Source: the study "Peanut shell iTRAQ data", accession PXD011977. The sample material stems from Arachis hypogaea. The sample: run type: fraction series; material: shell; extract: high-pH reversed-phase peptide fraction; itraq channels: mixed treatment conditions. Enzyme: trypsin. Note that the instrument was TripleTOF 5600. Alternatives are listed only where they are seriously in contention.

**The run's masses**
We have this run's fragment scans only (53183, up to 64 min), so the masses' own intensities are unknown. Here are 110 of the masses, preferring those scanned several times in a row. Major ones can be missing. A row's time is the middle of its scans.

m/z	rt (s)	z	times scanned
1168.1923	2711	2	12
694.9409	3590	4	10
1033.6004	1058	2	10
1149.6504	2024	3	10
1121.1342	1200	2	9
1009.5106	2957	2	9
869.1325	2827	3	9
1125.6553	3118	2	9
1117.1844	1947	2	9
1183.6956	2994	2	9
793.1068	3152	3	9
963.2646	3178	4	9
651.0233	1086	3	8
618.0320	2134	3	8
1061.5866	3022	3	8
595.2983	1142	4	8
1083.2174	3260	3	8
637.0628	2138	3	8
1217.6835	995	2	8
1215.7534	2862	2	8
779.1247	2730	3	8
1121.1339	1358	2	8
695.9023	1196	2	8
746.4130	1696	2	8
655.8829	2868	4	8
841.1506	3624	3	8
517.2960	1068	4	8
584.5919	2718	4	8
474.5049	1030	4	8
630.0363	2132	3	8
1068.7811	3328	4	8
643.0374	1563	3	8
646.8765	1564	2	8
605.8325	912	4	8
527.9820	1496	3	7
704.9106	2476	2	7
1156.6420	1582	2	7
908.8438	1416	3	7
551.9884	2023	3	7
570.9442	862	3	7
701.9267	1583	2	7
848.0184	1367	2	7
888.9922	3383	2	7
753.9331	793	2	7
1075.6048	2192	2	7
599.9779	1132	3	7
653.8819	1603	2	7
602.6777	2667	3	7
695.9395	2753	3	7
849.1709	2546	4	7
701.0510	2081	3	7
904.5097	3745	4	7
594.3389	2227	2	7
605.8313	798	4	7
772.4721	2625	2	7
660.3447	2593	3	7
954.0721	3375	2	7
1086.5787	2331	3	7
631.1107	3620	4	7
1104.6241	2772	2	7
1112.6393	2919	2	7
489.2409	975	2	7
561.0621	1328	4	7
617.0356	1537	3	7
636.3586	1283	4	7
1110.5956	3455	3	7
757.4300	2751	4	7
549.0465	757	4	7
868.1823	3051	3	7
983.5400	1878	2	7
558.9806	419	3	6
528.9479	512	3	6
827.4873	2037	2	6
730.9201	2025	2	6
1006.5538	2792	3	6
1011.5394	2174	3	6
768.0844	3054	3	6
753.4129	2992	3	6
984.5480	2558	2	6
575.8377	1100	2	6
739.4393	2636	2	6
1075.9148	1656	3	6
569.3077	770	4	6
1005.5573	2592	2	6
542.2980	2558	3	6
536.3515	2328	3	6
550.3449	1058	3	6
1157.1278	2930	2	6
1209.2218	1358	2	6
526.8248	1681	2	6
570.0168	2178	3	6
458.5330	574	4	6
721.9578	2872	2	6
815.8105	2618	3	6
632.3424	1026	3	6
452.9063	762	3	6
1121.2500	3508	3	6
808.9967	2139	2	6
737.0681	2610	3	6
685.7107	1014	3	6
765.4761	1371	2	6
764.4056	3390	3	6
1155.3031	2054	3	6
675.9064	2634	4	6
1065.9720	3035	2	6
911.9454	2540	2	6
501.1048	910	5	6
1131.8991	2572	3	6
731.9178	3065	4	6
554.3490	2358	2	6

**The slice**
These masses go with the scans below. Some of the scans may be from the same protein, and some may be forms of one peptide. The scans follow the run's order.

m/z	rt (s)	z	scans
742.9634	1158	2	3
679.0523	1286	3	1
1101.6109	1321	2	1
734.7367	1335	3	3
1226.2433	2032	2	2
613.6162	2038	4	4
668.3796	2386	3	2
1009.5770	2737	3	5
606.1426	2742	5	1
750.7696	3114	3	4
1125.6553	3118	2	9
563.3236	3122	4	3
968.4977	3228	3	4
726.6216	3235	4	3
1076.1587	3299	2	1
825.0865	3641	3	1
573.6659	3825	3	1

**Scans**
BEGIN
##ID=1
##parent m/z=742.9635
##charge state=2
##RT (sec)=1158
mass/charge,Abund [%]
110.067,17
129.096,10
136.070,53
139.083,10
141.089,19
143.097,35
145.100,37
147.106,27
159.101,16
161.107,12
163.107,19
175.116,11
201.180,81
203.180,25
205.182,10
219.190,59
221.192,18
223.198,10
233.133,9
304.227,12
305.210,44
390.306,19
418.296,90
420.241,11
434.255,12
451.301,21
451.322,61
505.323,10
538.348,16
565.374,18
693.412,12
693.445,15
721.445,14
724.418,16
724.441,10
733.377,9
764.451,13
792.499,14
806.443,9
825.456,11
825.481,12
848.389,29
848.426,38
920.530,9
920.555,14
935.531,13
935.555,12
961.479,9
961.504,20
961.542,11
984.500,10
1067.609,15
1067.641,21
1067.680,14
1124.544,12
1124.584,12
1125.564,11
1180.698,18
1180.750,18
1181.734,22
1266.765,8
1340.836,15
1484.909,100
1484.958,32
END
Ions assigned:
mz,ion
451.322,y1 +K[iTRAQ8plex]
721.445,y5
792.499,y6 +A
920.555,y8 +GA
1067.609,y9 +F
418.296,b1 +[iTRAQ8plex]-I
565.374,b2 +F
693.412,b4 +GA
764.451,b5 +A
935.531,b8 +GGG
390.306,a1
1484.909,precursor
Proposed peptide: [iTRAQ8plex]-IFGAAGGGVK[iTRAQ8plex]
How sure: 0.99

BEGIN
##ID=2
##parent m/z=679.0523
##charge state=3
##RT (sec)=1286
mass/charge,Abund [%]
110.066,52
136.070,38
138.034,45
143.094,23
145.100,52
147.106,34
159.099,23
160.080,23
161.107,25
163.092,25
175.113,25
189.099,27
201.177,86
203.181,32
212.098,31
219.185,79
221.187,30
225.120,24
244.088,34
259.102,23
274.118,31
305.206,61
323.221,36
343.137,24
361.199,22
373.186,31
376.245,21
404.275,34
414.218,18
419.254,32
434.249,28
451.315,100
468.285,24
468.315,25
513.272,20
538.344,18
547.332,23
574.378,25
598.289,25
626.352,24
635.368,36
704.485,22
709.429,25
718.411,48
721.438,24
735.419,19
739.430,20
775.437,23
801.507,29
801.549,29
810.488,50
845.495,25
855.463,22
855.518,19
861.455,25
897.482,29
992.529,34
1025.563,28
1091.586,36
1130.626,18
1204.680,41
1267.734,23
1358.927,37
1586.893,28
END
Ions assigned:
mz,ion
451.315,y1 +K[iTRAQ8plex]
538.344,y2 +S
709.429,y4 +GN
897.482,y6 +ST
376.245,b1 +[iTRAQ8plex]-A
626.352,b3 +YS
739.430,b4 +L
1025.563,b7 +AQS
635.368,y3-NH3
Proposed peptide: [iTRAQ8plex]-AYSLAQSISTGNSK[iTRAQ8plex]
How sure: 0.90

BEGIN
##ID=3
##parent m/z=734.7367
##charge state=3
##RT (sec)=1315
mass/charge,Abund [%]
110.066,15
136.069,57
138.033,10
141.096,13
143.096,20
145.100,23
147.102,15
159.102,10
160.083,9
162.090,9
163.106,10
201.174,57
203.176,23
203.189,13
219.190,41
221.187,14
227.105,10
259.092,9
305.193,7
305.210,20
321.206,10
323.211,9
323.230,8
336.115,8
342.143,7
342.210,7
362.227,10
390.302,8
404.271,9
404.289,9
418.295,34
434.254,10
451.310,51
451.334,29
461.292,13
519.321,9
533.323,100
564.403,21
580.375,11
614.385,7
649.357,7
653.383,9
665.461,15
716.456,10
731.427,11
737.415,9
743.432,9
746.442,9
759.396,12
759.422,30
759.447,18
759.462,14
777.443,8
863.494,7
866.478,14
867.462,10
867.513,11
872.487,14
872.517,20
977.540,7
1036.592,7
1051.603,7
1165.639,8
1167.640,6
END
Ions assigned:
mz,ion
451.310,y1 +K[iTRAQ8plex]
564.403,y2 +I
665.461,y3 +T
867.513,y5 +N[Deamidated]S
434.254,y5++
418.295,b1 +[iTRAQ8plex]-L
533.323,b2 +D
759.422,b4 +PE
872.517,b5 +I
977.540,y6-H2O
390.302,a1
731.427,a4
305.210,intact tag
Proposed peptide: [iTRAQ8plex]-LDPEIYGDQN[Deamidated]STIK[iTRAQ8plex]
How sure: 0.85
Other contenders: [iTRAQ8plex]-LDPEIYGDQNSTIK[iTRAQ8plex] picked at isotope +1 (prob. 0.05)
Deamidation and a 13C precursor both add about 1 Da.

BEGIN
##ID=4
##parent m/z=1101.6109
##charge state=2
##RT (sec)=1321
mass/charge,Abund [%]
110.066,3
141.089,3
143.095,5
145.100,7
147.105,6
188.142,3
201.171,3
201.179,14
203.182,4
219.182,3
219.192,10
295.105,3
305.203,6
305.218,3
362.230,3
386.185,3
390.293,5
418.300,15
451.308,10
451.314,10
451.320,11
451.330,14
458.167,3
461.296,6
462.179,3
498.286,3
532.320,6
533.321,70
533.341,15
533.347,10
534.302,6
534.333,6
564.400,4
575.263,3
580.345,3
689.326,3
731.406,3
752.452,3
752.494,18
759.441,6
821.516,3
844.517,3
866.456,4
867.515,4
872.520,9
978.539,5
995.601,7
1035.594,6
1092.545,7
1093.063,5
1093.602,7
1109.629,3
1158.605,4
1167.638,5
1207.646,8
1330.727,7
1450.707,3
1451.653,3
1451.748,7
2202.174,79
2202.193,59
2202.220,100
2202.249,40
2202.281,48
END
The same neutral mass as scan 3, in a different charge state and at about the same time. The peaks in common include that scan's b1, b2, b5, y1, y2 and y5.
Ions assigned:
mz,ion
451.320,y1 +K[iTRAQ8plex]
564.400,y2 +I
752.494,y4 +ST
867.515,y5 +N[Deamidated]
1167.638,y8 +GDQ
418.300,b1 +[iTRAQ8plex]-L
533.321,b2 +D
872.520,b5 +PEI
1035.594,b6 +Y
1207.646,b8 +GD
1450.707,b10 +QN[Deamidated]
978.539,y6-NH3
844.517,a5
1093.063,precursor-NH3++
2202.193,precursor
Proposed peptide: [iTRAQ8plex]-LDPEIYGDQN[Deamidated]STIK[iTRAQ8plex]
How sure: 0.99

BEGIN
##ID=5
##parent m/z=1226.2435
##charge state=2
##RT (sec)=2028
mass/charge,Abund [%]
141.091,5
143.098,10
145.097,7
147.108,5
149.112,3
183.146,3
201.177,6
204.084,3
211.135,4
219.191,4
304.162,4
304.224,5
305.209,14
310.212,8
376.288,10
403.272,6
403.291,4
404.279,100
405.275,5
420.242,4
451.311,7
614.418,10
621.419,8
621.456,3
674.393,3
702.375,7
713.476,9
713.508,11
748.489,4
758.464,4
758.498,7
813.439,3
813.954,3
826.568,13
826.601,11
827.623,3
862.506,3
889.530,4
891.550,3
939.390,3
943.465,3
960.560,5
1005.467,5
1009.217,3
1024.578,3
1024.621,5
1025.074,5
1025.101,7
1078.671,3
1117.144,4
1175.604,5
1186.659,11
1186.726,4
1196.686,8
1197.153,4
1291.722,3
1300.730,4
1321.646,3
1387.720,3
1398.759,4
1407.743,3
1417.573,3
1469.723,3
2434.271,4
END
Ions assigned:
mz,ion
451.311,y1 +K[iTRAQ8plex]
621.419,y3 +GI
889.530,y5 +MH
960.560,y6 +A
1186.659,y8 +PE
813.439,y12++
1024.578,y16++
404.279,b1 +[iTRAQ8plex]-V
614.418,b3 +PL
713.476,b4 +V
826.568,b5 +I
376.288,a1
310.212,internal-PLV
1025.074,y16++ isotope
Proposed peptide: [iTRAQ8plex]-VPLVIPEVNPEAMHGIK[iTRAQ8plex]
How sure: 0.99

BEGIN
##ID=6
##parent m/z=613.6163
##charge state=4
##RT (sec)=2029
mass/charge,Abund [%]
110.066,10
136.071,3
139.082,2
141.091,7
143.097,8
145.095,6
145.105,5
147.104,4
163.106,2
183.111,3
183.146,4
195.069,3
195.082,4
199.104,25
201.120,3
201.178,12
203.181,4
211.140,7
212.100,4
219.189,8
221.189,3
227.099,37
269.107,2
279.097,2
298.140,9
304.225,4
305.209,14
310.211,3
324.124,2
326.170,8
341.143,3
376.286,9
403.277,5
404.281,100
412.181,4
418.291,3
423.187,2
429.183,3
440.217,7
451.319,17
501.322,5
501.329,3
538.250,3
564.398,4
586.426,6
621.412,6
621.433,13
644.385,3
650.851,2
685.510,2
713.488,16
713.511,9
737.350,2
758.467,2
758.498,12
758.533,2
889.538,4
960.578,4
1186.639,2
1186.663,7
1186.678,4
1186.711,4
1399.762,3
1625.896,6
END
Same neutral mass as scan 5, at another charge and at about the same time. Shared peaks include scan 5's b1, b4, y1, y3, y5, y6 and y8.
Ions assigned:
mz,ion
451.319,y1 +K[iTRAQ8plex]
564.398,y2 +I
621.433,y3 +G
758.498,y4 +H
889.538,y5 +M
960.578,y6 +A
1186.663,y8 +PE
650.851,y9++ +N
1399.762,y10 +V
404.281,b1 +[iTRAQ8plex]-V
501.329,b2 +P
713.488,b4 +LV
376.286,a1
586.426,a3
269.107,internal-MH
298.140,internal-PEA
310.211,internal-PLV
326.170,internal-PEV
412.181,internal-NPEA
429.183,internal-PEAM
440.217,internal-PEVN
Proposed peptide: [iTRAQ8plex]-VPLVIPEVNPEAMHGIK[iTRAQ8plex]
How sure: 0.99

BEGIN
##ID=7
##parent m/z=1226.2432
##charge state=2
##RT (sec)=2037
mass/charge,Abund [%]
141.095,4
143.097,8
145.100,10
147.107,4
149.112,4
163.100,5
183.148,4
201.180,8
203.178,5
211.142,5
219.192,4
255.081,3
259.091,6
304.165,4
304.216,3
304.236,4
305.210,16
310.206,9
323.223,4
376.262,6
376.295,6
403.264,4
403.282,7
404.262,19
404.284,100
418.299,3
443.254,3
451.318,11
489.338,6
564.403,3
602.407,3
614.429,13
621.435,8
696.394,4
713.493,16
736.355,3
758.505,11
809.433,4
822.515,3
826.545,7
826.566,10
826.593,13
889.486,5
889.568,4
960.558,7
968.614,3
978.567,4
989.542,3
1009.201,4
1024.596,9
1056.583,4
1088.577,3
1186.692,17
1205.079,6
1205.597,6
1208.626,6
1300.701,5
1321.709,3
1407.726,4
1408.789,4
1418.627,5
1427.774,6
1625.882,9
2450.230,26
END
Same precursor as scan 5 and at about the same time. Shared peaks include scan 5's b1, b3, b4, b5, y1, y6 and y16++.
Ions assigned:
mz,ion
451.318,y1 +K[iTRAQ8plex]
564.403,y2 +I
621.435,y3 +G
960.558,y6 +AMH
1300.701,y9 +NPE
1625.882,y12 +PEV
1024.596,y16++
404.284,b1 +[iTRAQ8plex]-V
614.429,b3 +PL
713.493,b4 +V
826.566,b5 +I
376.295,a1
Proposed peptide: [iTRAQ8plex]-VPLVIPEVNPEAMHGIK[iTRAQ8plex]
How sure: 0.99

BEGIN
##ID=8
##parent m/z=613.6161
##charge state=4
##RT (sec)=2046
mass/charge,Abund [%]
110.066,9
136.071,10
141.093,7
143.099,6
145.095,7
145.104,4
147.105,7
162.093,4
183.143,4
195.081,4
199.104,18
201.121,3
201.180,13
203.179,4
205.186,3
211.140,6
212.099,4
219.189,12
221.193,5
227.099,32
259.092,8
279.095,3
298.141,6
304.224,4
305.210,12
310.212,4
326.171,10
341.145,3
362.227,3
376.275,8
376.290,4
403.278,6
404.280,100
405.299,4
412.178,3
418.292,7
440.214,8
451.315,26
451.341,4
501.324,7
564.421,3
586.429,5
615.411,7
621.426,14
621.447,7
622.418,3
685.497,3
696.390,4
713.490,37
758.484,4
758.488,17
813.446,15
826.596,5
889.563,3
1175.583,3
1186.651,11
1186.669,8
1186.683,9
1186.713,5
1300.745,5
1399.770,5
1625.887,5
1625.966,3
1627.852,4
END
The same precursor as scan 6 and at about the same time. Recurring here: that scan's b1, b4, y1, y3, y4, y8 and y10.
Ions assigned:
mz,ion
451.315,y1 +K[iTRAQ8plex]
621.426,y3 +GI
758.484,y4 +H
1186.651,y8
1399.770,y10 +VN
1625.887,y12 +PE
813.446,y12++
404.280,b1 +[iTRAQ8plex]-V
713.490,b4 +PLV
376.290,a1
586.429,a3
685.497,a4
298.141,internal-PEA
310.212,internal-PLV
326.171,internal-PEV
341.145,internal-NPE
440.214,internal-PEVN
Proposed peptide: [iTRAQ8plex]-VPLVIPEVNPEAMHGIK[iTRAQ8plex]
How sure: 0.99

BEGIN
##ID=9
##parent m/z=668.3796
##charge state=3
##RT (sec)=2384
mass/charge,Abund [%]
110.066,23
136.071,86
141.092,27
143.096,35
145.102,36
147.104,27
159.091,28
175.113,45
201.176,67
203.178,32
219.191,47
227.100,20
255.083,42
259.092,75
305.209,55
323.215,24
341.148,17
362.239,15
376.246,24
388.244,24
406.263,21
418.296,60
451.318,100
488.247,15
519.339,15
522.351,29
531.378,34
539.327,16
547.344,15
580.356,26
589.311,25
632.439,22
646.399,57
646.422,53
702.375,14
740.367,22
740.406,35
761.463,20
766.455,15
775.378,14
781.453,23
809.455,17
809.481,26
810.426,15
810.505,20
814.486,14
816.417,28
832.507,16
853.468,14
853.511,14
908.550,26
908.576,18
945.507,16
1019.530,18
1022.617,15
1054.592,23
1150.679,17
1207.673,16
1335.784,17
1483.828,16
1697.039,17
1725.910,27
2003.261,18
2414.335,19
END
Ions assigned:
mz,ion
451.318,y1 +K[iTRAQ8plex]
580.356,y2 +E
740.406,y3 +C[Carbamidomethyl]
853.468,y4 +L
418.296,b1 +[iTRAQ8plex]-I
531.378,b2 +I
646.399,b3 +D
809.481,b4 +Y
908.550,b5 +V
589.311,y7-NH3++
Proposed peptide: [iTRAQ8plex]-IIDYVNQLC[Carbamidomethyl]EK[iTRAQ8plex]
How sure: 0.99

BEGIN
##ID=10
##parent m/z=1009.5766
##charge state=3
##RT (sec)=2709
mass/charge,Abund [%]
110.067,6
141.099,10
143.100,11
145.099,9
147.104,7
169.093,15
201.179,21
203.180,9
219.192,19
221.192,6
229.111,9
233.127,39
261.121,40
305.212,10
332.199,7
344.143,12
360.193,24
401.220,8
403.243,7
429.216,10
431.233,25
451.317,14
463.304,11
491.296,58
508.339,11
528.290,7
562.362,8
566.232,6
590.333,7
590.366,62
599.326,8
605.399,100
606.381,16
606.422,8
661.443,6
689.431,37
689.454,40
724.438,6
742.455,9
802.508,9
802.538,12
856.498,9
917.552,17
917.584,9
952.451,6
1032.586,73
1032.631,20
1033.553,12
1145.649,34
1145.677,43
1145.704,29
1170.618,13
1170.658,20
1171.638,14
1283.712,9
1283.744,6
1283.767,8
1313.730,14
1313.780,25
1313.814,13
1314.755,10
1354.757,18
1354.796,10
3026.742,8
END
Ions assigned:
mz,ion
451.317,y1 +K[iTRAQ8plex]
508.339,y2 +G
605.399,y3 +P
742.455,y4 +H
856.498,y5 +N
1170.618,y9
1283.712,y10 +I
1354.757,y11 +A
491.296,b1 +[iTRAQ8plex]-W
590.366,b2 +V
689.431,b3 +V
802.508,b4 +I
917.552,b5 +D
1032.586,b6 +D
1145.649,b7 +L
1313.730,b9 +PA
463.304,a1
562.362,a2
661.443,a3
360.193,internal-PYV
429.216,internal-PAPY
431.233,internal-APYV
305.212,intact tag
Proposed peptide: [iTRAQ8plex]-WVVIDDLPAPYVAIGGAENHPGK[iTRAQ8plex]
How sure: 0.99

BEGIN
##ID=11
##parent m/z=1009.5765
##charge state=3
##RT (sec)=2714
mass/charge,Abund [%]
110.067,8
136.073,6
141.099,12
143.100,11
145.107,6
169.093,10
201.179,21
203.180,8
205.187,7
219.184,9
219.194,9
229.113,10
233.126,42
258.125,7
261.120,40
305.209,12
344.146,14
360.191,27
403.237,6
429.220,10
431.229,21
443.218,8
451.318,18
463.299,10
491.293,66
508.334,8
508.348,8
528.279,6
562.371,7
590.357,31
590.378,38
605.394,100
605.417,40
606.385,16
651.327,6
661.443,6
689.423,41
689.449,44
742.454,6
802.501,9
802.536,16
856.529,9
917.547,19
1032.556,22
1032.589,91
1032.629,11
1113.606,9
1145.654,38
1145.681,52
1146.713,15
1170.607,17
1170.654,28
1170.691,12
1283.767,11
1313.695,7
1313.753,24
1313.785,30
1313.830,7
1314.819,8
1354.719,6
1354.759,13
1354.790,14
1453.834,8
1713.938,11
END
The same precursor as scan 10 and at about the same time. Shared peaks include scan 10's b5, b7, b9, y1, y2, y3, y4 and y9.
Ions assigned:
mz,ion
451.318,y1 +K[iTRAQ8plex]
508.334,y2 +G
605.394,y3 +P
742.454,y4 +H
1113.606,y8
1170.607,y9 +G
1354.719,y11 +AI
1453.834,y12 +V
1713.938,y14 +PY
491.293,b1 +[iTRAQ8plex]-W
590.357,b2 +V
689.423,b3 +V
802.501,b4 +I
917.547,b5 +D
1032.556,b6 +D
1145.654,b7 +L
1313.753,b9 +PA
463.299,a1
562.371,a2
661.443,a3
344.146,internal-IDD
360.191,internal-PYV
431.229,internal-APYV
443.218,internal-VIDD
528.279,internal-PAPYV
136.073,imm. Y
Proposed peptide: [iTRAQ8plex]-WVVIDDLPAPYVAIGGAENHPGK[iTRAQ8plex]
How sure: 0.99

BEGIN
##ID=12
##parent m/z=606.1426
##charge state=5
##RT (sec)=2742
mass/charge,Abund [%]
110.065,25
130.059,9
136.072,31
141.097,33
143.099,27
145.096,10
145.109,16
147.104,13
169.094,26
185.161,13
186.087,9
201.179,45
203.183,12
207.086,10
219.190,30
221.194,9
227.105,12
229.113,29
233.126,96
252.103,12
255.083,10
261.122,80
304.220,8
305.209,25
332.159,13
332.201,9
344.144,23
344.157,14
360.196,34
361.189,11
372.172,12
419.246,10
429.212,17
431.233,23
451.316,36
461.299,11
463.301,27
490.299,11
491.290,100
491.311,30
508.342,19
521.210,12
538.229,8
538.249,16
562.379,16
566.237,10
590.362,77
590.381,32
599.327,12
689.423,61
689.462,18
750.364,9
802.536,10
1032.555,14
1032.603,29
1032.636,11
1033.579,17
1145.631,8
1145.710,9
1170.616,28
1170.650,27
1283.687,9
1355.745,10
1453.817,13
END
The same neutral mass as scan 11, in a different charge state and at about the same time. The peaks in common include scan 11's b2, b3, b6, b7, y1, y2, y9 and y12.
Ions assigned:
mz,ion
451.316,y1 +K[iTRAQ8plex]
508.342,y2 +G
1170.616,y9
1283.687,y10 +I
1453.817,y12 +VA
491.290,b1 +[iTRAQ8plex]-W
590.362,b2 +V
689.423,b3 +V
1032.555,b6 +IDD
1145.631,b7 +L
491.311,y2-NH3
463.301,a1
186.087,internal-GGA
332.159,internal-APY
344.144,internal-IDD
429.212,internal-PAPY
305.209,intact tag
Proposed peptide: [iTRAQ8plex]-WVVIDDLPAPYVAIGGAENHPGK[iTRAQ8plex]
How sure: 0.90

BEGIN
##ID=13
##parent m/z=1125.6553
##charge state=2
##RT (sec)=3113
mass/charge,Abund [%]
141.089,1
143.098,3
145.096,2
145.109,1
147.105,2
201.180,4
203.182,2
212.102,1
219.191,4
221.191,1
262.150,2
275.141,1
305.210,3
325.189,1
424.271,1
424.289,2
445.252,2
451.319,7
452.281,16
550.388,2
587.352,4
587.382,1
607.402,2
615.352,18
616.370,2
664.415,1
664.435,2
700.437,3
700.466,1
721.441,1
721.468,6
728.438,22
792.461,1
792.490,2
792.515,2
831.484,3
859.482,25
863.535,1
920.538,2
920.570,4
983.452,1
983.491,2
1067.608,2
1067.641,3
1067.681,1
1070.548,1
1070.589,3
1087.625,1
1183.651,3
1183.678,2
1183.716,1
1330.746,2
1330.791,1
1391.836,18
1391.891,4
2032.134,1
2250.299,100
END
Relative to scan 1, the neutral mass is about 765.38 Da heavier. Recurring here: scan 1's y1, y5, y6, y8 and y9.
Ions assigned:
mz,ion
451.319,y1 +K[iTRAQ8plex]
550.388,y2 +V
607.402,y3 +G
664.435,y4 +G
721.441,y5 +G
792.490,y6 +A
863.535,y7 +A
920.538,y8 +G
1067.608,y9 +F
452.281,b1 +[iTRAQ8plex]-F
615.352,b2 +Y
728.438,b3 +I
859.482,b4 +M
1070.548,b6 +PN
1183.651,b7 +I
424.289,a1
587.352,a2
700.437,a3
325.189,internal-PNI
Proposed peptide: [iTRAQ8plex]-FYIMPNIFGAAGGGVK[iTRAQ8plex]
How sure: 0.99

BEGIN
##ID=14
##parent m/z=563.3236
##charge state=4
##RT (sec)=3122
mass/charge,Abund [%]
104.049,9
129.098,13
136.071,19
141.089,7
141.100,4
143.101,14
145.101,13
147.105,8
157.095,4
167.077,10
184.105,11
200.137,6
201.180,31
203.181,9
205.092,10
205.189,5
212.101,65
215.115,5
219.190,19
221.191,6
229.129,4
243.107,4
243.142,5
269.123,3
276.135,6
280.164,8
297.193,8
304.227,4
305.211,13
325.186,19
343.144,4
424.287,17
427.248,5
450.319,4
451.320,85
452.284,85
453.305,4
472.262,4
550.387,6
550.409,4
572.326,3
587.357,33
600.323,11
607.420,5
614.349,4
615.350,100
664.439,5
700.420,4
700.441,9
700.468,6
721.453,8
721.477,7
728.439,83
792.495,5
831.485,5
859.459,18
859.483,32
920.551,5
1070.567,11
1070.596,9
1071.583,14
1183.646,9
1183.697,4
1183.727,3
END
Same neutral mass as scan 13, at another charge and at about the same time. Recurring here: scan 13's b6, b7, y1, y2, y4, y5, y6 and y8.
Ions assigned:
mz,ion
451.320,y1 +K[iTRAQ8plex]
550.387,y2 +V
607.420,y3 +G
664.439,y4 +G
721.453,y5 +G
792.495,y6 +A
920.551,y8 +GA
452.284,b1 +[iTRAQ8plex]-F
615.350,b2 +Y
728.439,b3 +I
859.459,b4 +M
1070.567,b6 +PN
1183.646,b7 +I
424.287,a1
587.357,a2
700.441,a3
276.135,internal-FGA
325.186,internal-PNI
343.144,internal-MPN
Proposed peptide: [iTRAQ8plex]-FYIMPNIFGAAGGGVK[iTRAQ8plex]
How sure: 0.99

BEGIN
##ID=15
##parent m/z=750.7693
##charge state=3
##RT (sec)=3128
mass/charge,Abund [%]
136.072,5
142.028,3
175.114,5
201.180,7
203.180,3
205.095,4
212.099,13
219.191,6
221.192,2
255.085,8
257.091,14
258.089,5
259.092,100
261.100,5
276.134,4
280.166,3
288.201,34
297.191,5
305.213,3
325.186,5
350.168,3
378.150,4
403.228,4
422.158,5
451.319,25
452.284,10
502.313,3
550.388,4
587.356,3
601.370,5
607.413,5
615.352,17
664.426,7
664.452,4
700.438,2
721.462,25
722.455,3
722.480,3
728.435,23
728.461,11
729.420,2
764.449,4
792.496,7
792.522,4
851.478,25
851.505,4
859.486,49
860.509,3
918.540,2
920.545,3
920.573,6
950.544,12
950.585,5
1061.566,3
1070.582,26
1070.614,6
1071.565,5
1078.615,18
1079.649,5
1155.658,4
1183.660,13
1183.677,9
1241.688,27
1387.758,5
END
Same neutral mass as scan 13, at another charge and at about the same time. Recurring here: that scan's b4, b7, y1, y2, y3, y4, y6 and y8.
Ions assigned:
mz,ion
451.319,y1 +K[iTRAQ8plex]
550.388,y2 +V
607.413,y3 +G
664.426,y4 +G
721.462,y5 +G
792.496,y6 +A
920.545,y8 +GA
452.284,b1 +[iTRAQ8plex]-F
615.352,b2 +Y
728.435,b3 +I
859.486,b4 +M
1070.582,b6 +PN
1183.660,b7 +I
1387.758,b9 +FG
587.356,a2
700.438,a3
1155.658,a7
Proposed peptide: [iTRAQ8plex]-FYIMPNIFGAAGGGVK[iTRAQ8plex]
How sure: 0.99

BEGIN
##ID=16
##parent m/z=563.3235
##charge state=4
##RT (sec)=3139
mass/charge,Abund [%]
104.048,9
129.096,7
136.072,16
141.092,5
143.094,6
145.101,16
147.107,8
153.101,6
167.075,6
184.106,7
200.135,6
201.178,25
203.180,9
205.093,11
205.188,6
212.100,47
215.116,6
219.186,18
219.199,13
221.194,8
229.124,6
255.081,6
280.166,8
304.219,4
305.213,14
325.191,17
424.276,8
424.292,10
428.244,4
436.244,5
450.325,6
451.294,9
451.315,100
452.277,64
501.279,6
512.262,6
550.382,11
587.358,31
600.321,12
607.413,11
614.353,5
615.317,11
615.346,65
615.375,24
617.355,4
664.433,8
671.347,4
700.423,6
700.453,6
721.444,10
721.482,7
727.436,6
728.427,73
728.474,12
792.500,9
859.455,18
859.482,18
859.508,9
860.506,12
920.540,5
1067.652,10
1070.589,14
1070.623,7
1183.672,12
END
The same precursor as scan 14 and at about the same time. Shared peaks include that scan's b7, y1, y2, y3, y4, y5, y6 and y8.
Ions assigned:
mz,ion
451.315,y1 +K[iTRAQ8plex]
550.382,y2 +V
607.413,y3 +G
664.433,y4 +G
721.444,y5 +G
792.500,y6 +A
920.540,y8 +GA
452.277,b1 +[iTRAQ8plex]-F
615.346,b2 +Y
728.427,b3 +I
859.482,b4 +M
1183.672,b7 +PNI
424.292,a1
587.358,a2
700.423,a3
305.213,intact tag
Proposed peptide: [iTRAQ8plex]-FYIMPNIFGAAGGGVK[iTRAQ8plex]
How sure: 0.99

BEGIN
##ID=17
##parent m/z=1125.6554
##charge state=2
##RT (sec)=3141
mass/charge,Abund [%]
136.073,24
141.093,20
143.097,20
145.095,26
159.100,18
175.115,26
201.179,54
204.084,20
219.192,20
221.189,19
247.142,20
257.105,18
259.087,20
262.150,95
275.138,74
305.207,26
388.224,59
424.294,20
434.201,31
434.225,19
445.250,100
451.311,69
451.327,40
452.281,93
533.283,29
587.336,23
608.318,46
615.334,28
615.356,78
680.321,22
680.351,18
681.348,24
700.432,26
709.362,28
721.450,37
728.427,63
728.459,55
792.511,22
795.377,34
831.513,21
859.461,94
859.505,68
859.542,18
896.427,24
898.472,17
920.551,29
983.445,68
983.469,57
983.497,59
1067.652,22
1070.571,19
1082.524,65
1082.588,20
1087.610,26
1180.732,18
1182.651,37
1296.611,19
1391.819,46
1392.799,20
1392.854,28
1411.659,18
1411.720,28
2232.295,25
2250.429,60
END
The same precursor as scan 13 and at about the same time. Recurring here: scan 13's b1, b3, b6, y1, y5 and y8.
Ions assigned:
mz,ion
451.311,y1 +K[iTRAQ8plex]
721.450,y5
920.551,y8 +GAA
1391.819,y12
452.281,b1 +[iTRAQ8plex]-F
615.334,b2 +Y
728.427,b3 +I
859.461,b4 +M
1070.571,b6 +PN
424.294,a1
700.432,a3
Proposed peptide: [iTRAQ8plex]-FYIMPNIFGAAGGGVK[iTRAQ8plex]
How sure: 0.99

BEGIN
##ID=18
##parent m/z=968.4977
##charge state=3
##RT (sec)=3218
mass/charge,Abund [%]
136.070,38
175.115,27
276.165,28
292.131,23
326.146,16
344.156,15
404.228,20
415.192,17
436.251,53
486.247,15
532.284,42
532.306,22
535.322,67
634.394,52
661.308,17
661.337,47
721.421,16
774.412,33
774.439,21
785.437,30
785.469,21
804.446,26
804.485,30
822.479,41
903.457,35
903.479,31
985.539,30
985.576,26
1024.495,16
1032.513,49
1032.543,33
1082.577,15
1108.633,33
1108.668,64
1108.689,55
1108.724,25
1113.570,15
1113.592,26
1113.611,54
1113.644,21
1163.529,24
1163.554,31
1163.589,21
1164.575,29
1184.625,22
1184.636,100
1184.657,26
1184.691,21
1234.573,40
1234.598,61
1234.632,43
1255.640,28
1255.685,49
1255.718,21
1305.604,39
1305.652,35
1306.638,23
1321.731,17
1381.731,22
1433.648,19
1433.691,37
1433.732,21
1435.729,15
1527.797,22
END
Ions assigned:
mz,ion
276.165,y2 +TR
404.228,y3 +Q
532.284,y4 +Q
661.337,y5 +E
774.412,y6 +L
903.457,y7 +E
1032.513,y8 +E
1163.529,y9 +M
1234.573,y10 +A
1305.604,y11 +A
1433.648,y13 +GA
1234.598,y24++
436.251,b1 +[iTRAQ8plex]-M
535.322,b2 +V
634.394,b3 +V
721.421,b4 +S
822.479,b5 +T
985.539,b6 +Y
1113.592,b7 +Q
1184.625,b8 +A
1255.685,b9 +A
1527.797,b13
804.446,b5-H2O
1381.731,b11-H2O
292.131,internal-YQ
Proposed peptide: [iTRAQ8plex]-MVVSTYQAASGAGAAAMEELEQQTR
How sure: 0.99

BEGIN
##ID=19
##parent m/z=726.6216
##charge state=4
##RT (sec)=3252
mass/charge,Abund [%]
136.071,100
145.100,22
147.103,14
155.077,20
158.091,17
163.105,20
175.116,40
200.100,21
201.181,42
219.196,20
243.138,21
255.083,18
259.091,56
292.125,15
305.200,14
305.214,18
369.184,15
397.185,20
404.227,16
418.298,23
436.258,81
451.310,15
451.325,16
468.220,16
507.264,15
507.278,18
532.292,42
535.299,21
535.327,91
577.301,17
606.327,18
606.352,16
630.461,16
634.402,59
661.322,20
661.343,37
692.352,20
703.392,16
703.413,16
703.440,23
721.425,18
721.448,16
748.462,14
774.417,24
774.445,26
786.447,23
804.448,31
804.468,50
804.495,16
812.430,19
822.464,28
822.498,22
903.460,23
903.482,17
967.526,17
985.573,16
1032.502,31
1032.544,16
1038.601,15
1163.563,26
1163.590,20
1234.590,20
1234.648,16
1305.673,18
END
Same neutral mass as scan 18, at another charge. Shared peaks include that scan's b5, y3, y4, y5, y6, y7, y8 and y10.
Ions assigned:
mz,ion
175.116,y1 +R
404.227,y3 +QT
532.292,y4 +Q
661.322,y5 +E
774.417,y6 +L
903.460,y7 +E
1032.502,y8 +E
1163.563,y9 +M
1234.590,y10 +A
436.258,b1 +[iTRAQ8plex]-M
535.327,b2 +V
634.402,b3 +V
721.425,b4 +S
822.464,b5 +T
158.091,y1-NH3
703.413,b4-H2O
804.468,b5-H2O
967.526,b6-H2O
305.214,intact tag
Proposed peptide: [iTRAQ8plex]-MVVSTYQAASGAGAAAMEELEQQTR
How sure: 0.99

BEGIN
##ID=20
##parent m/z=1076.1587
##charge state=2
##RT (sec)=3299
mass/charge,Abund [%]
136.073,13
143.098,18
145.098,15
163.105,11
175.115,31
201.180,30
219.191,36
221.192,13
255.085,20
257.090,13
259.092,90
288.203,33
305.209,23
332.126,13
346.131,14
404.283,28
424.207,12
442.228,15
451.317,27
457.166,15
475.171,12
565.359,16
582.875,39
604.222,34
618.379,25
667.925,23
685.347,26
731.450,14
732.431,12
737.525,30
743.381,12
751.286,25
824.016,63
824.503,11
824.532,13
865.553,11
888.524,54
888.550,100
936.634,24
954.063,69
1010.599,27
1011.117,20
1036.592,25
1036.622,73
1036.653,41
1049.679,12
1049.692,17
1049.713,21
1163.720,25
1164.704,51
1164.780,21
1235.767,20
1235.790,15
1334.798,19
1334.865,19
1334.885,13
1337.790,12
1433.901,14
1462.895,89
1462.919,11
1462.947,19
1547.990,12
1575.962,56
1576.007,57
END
Ions assigned:
mz,ion
737.525,b1 +[iTRAQ8plex]-K[iTRAQ8plex]
936.634,b4 +GAA
1049.692,b5 +L
1164.704,b6 +N[Deamidated]
1235.767,b7 +A
618.379,b7++
667.925,b8++ +V
1462.895,b9 +Q
1575.962,b10 +I
824.016,b11++ +A
888.524,b12++ +E
954.063,b13++ +M
1010.599,b14++ +L
1547.990,a10
Proposed peptide: [iTRAQ8plex]-K[iTRAQ8plex]GAALN[Deamidated]AVQIAEMLL
How sure: 0.98

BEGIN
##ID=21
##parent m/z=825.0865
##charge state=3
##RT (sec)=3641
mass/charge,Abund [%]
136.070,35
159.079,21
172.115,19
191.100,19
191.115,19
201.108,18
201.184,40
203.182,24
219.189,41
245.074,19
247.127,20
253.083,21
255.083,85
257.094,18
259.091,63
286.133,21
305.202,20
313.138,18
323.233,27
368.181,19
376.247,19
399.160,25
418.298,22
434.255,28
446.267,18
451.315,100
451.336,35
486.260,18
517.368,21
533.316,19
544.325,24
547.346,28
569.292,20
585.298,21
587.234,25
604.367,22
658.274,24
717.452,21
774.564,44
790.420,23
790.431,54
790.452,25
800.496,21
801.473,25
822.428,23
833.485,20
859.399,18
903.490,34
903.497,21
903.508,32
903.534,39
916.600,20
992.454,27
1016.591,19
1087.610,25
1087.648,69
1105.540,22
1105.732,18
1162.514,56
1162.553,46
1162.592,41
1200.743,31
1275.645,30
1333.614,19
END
Ions assigned: nothing assigned
Proposed peptide: none found

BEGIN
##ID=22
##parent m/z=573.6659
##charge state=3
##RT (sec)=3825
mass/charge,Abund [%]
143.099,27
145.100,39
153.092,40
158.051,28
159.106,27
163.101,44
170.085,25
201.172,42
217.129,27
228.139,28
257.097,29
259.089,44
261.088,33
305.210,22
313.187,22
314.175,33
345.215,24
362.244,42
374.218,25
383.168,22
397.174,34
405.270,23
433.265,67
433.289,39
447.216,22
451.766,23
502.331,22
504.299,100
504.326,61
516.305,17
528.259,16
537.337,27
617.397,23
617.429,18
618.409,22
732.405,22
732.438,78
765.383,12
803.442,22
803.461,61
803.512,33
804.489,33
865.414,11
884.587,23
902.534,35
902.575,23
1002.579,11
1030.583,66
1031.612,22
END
Ions assigned:
mz,ion
433.265,b2 +[iTRAQ8plex]-GA
504.299,b3 +A
617.397,b4 +L
732.405,b5 +N[Deamidated]
803.461,b6 +A
902.534,b7 +V
1030.583,b8 +Q
405.270,a2
313.187,internal-QIA
305.210,intact tag
Proposed peptide: [iTRAQ8plex]-GAALN[Deamidated]AVQIAEMLL
How sure: 0.95

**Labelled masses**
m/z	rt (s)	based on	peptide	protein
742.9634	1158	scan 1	[iTRAQ8plex]-IFGAAGGGVK[iTRAQ8plex]	Uncharacterized protein (A0A445D4G8)
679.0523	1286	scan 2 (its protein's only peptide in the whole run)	[iTRAQ8plex]-AYSLAQSISTGNSK[iTRAQ8plex]	Large ribosomal subunit protein bL32c (A0A445DV34) (rests on one peptide)
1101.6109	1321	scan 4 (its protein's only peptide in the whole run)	[iTRAQ8plex]-LDPEIYGDQN[Deamidated]STIK[iTRAQ8plex]	Lipoxygenase (A0A445BFL9) (rests on one peptide)
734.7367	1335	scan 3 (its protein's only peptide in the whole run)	[iTRAQ8plex]-LDPEIYGDQN[Deamidated]STIK[iTRAQ8plex]	Lipoxygenase (A0A445BFL9) (rests on one peptide)
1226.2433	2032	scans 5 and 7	[iTRAQ8plex]-VPLVIPEVNPEAMHGIK[iTRAQ8plex]	aspartate-semialdehyde dehydrogenase (A0A445DNJ6)
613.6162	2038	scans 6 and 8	[iTRAQ8plex]-VPLVIPEVNPEAMHGIK[iTRAQ8plex]	aspartate-semialdehyde dehydrogenase (A0A445DNJ6)
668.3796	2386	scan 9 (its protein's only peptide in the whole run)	[iTRAQ8plex]-IIDYVNQLC[Carbamidomethyl]EK[iTRAQ8plex]	Aspartic proteinase (A0A444ZCR5) (rests on one peptide)
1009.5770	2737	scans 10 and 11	[iTRAQ8plex]-WVVIDDLPAPYVAIGGAENHPGK[iTRAQ8plex]	Uncharacterized protein (A0A445D4G8)
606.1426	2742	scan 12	[iTRAQ8plex]-WVVIDDLPAPYVAIGGAENHPGK[iTRAQ8plex]	Uncharacterized protein (A0A445D4G8)
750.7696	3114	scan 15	[iTRAQ8plex]-FYIMPNIFGAAGGGVK[iTRAQ8plex]	Uncharacterized protein (A0A445D4G8)
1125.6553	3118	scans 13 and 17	[iTRAQ8plex]-FYIMPNIFGAAGGGVK[iTRAQ8plex]	Uncharacterized protein (A0A445D4G8)
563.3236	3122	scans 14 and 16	[iTRAQ8plex]-FYIMPNIFGAAGGGVK[iTRAQ8plex]	Uncharacterized protein (A0A445D4G8)
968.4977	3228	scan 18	[iTRAQ8plex]-MVVSTYQAASGAGAAAMEELEQQTR	aspartate-semialdehyde dehydrogenase (A0A445DNJ6)
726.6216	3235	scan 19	[iTRAQ8plex]-MVVSTYQAASGAGAAAMEELEQQTR	aspartate-semialdehyde dehydrogenase (A0A445DNJ6)
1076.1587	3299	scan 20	[iTRAQ8plex]-K[iTRAQ8plex]GAALN[Deamidated]AVQIAEMLL	aspartate-semialdehyde dehydrogenase (A0A445DNJ6)
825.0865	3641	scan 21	unknown	-
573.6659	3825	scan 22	[iTRAQ8plex]-GAALN[Deamidated]AVQIAEMLL	aspartate-semialdehyde dehydrogenase (A0A445DNJ6)

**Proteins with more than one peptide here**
- Scans 1, 10, 11, 12, 13, 14, 15, 16 and 17: 3 peptides of Uncharacterized protein (Ahy_A05g023774, A0A445D4G8). These scans cover residues 39-54 and 115-137 of its 209 residues.
- Scans 5, 6, 7, 8, 18, 19, 20 and 22: 4 peptides of aspartate-semialdehyde dehydrogenase (Ahy_A03g010781, A0A445DNJ6). These scans cover residues 141-157, 192-216 and 362-376 of its 376 residues.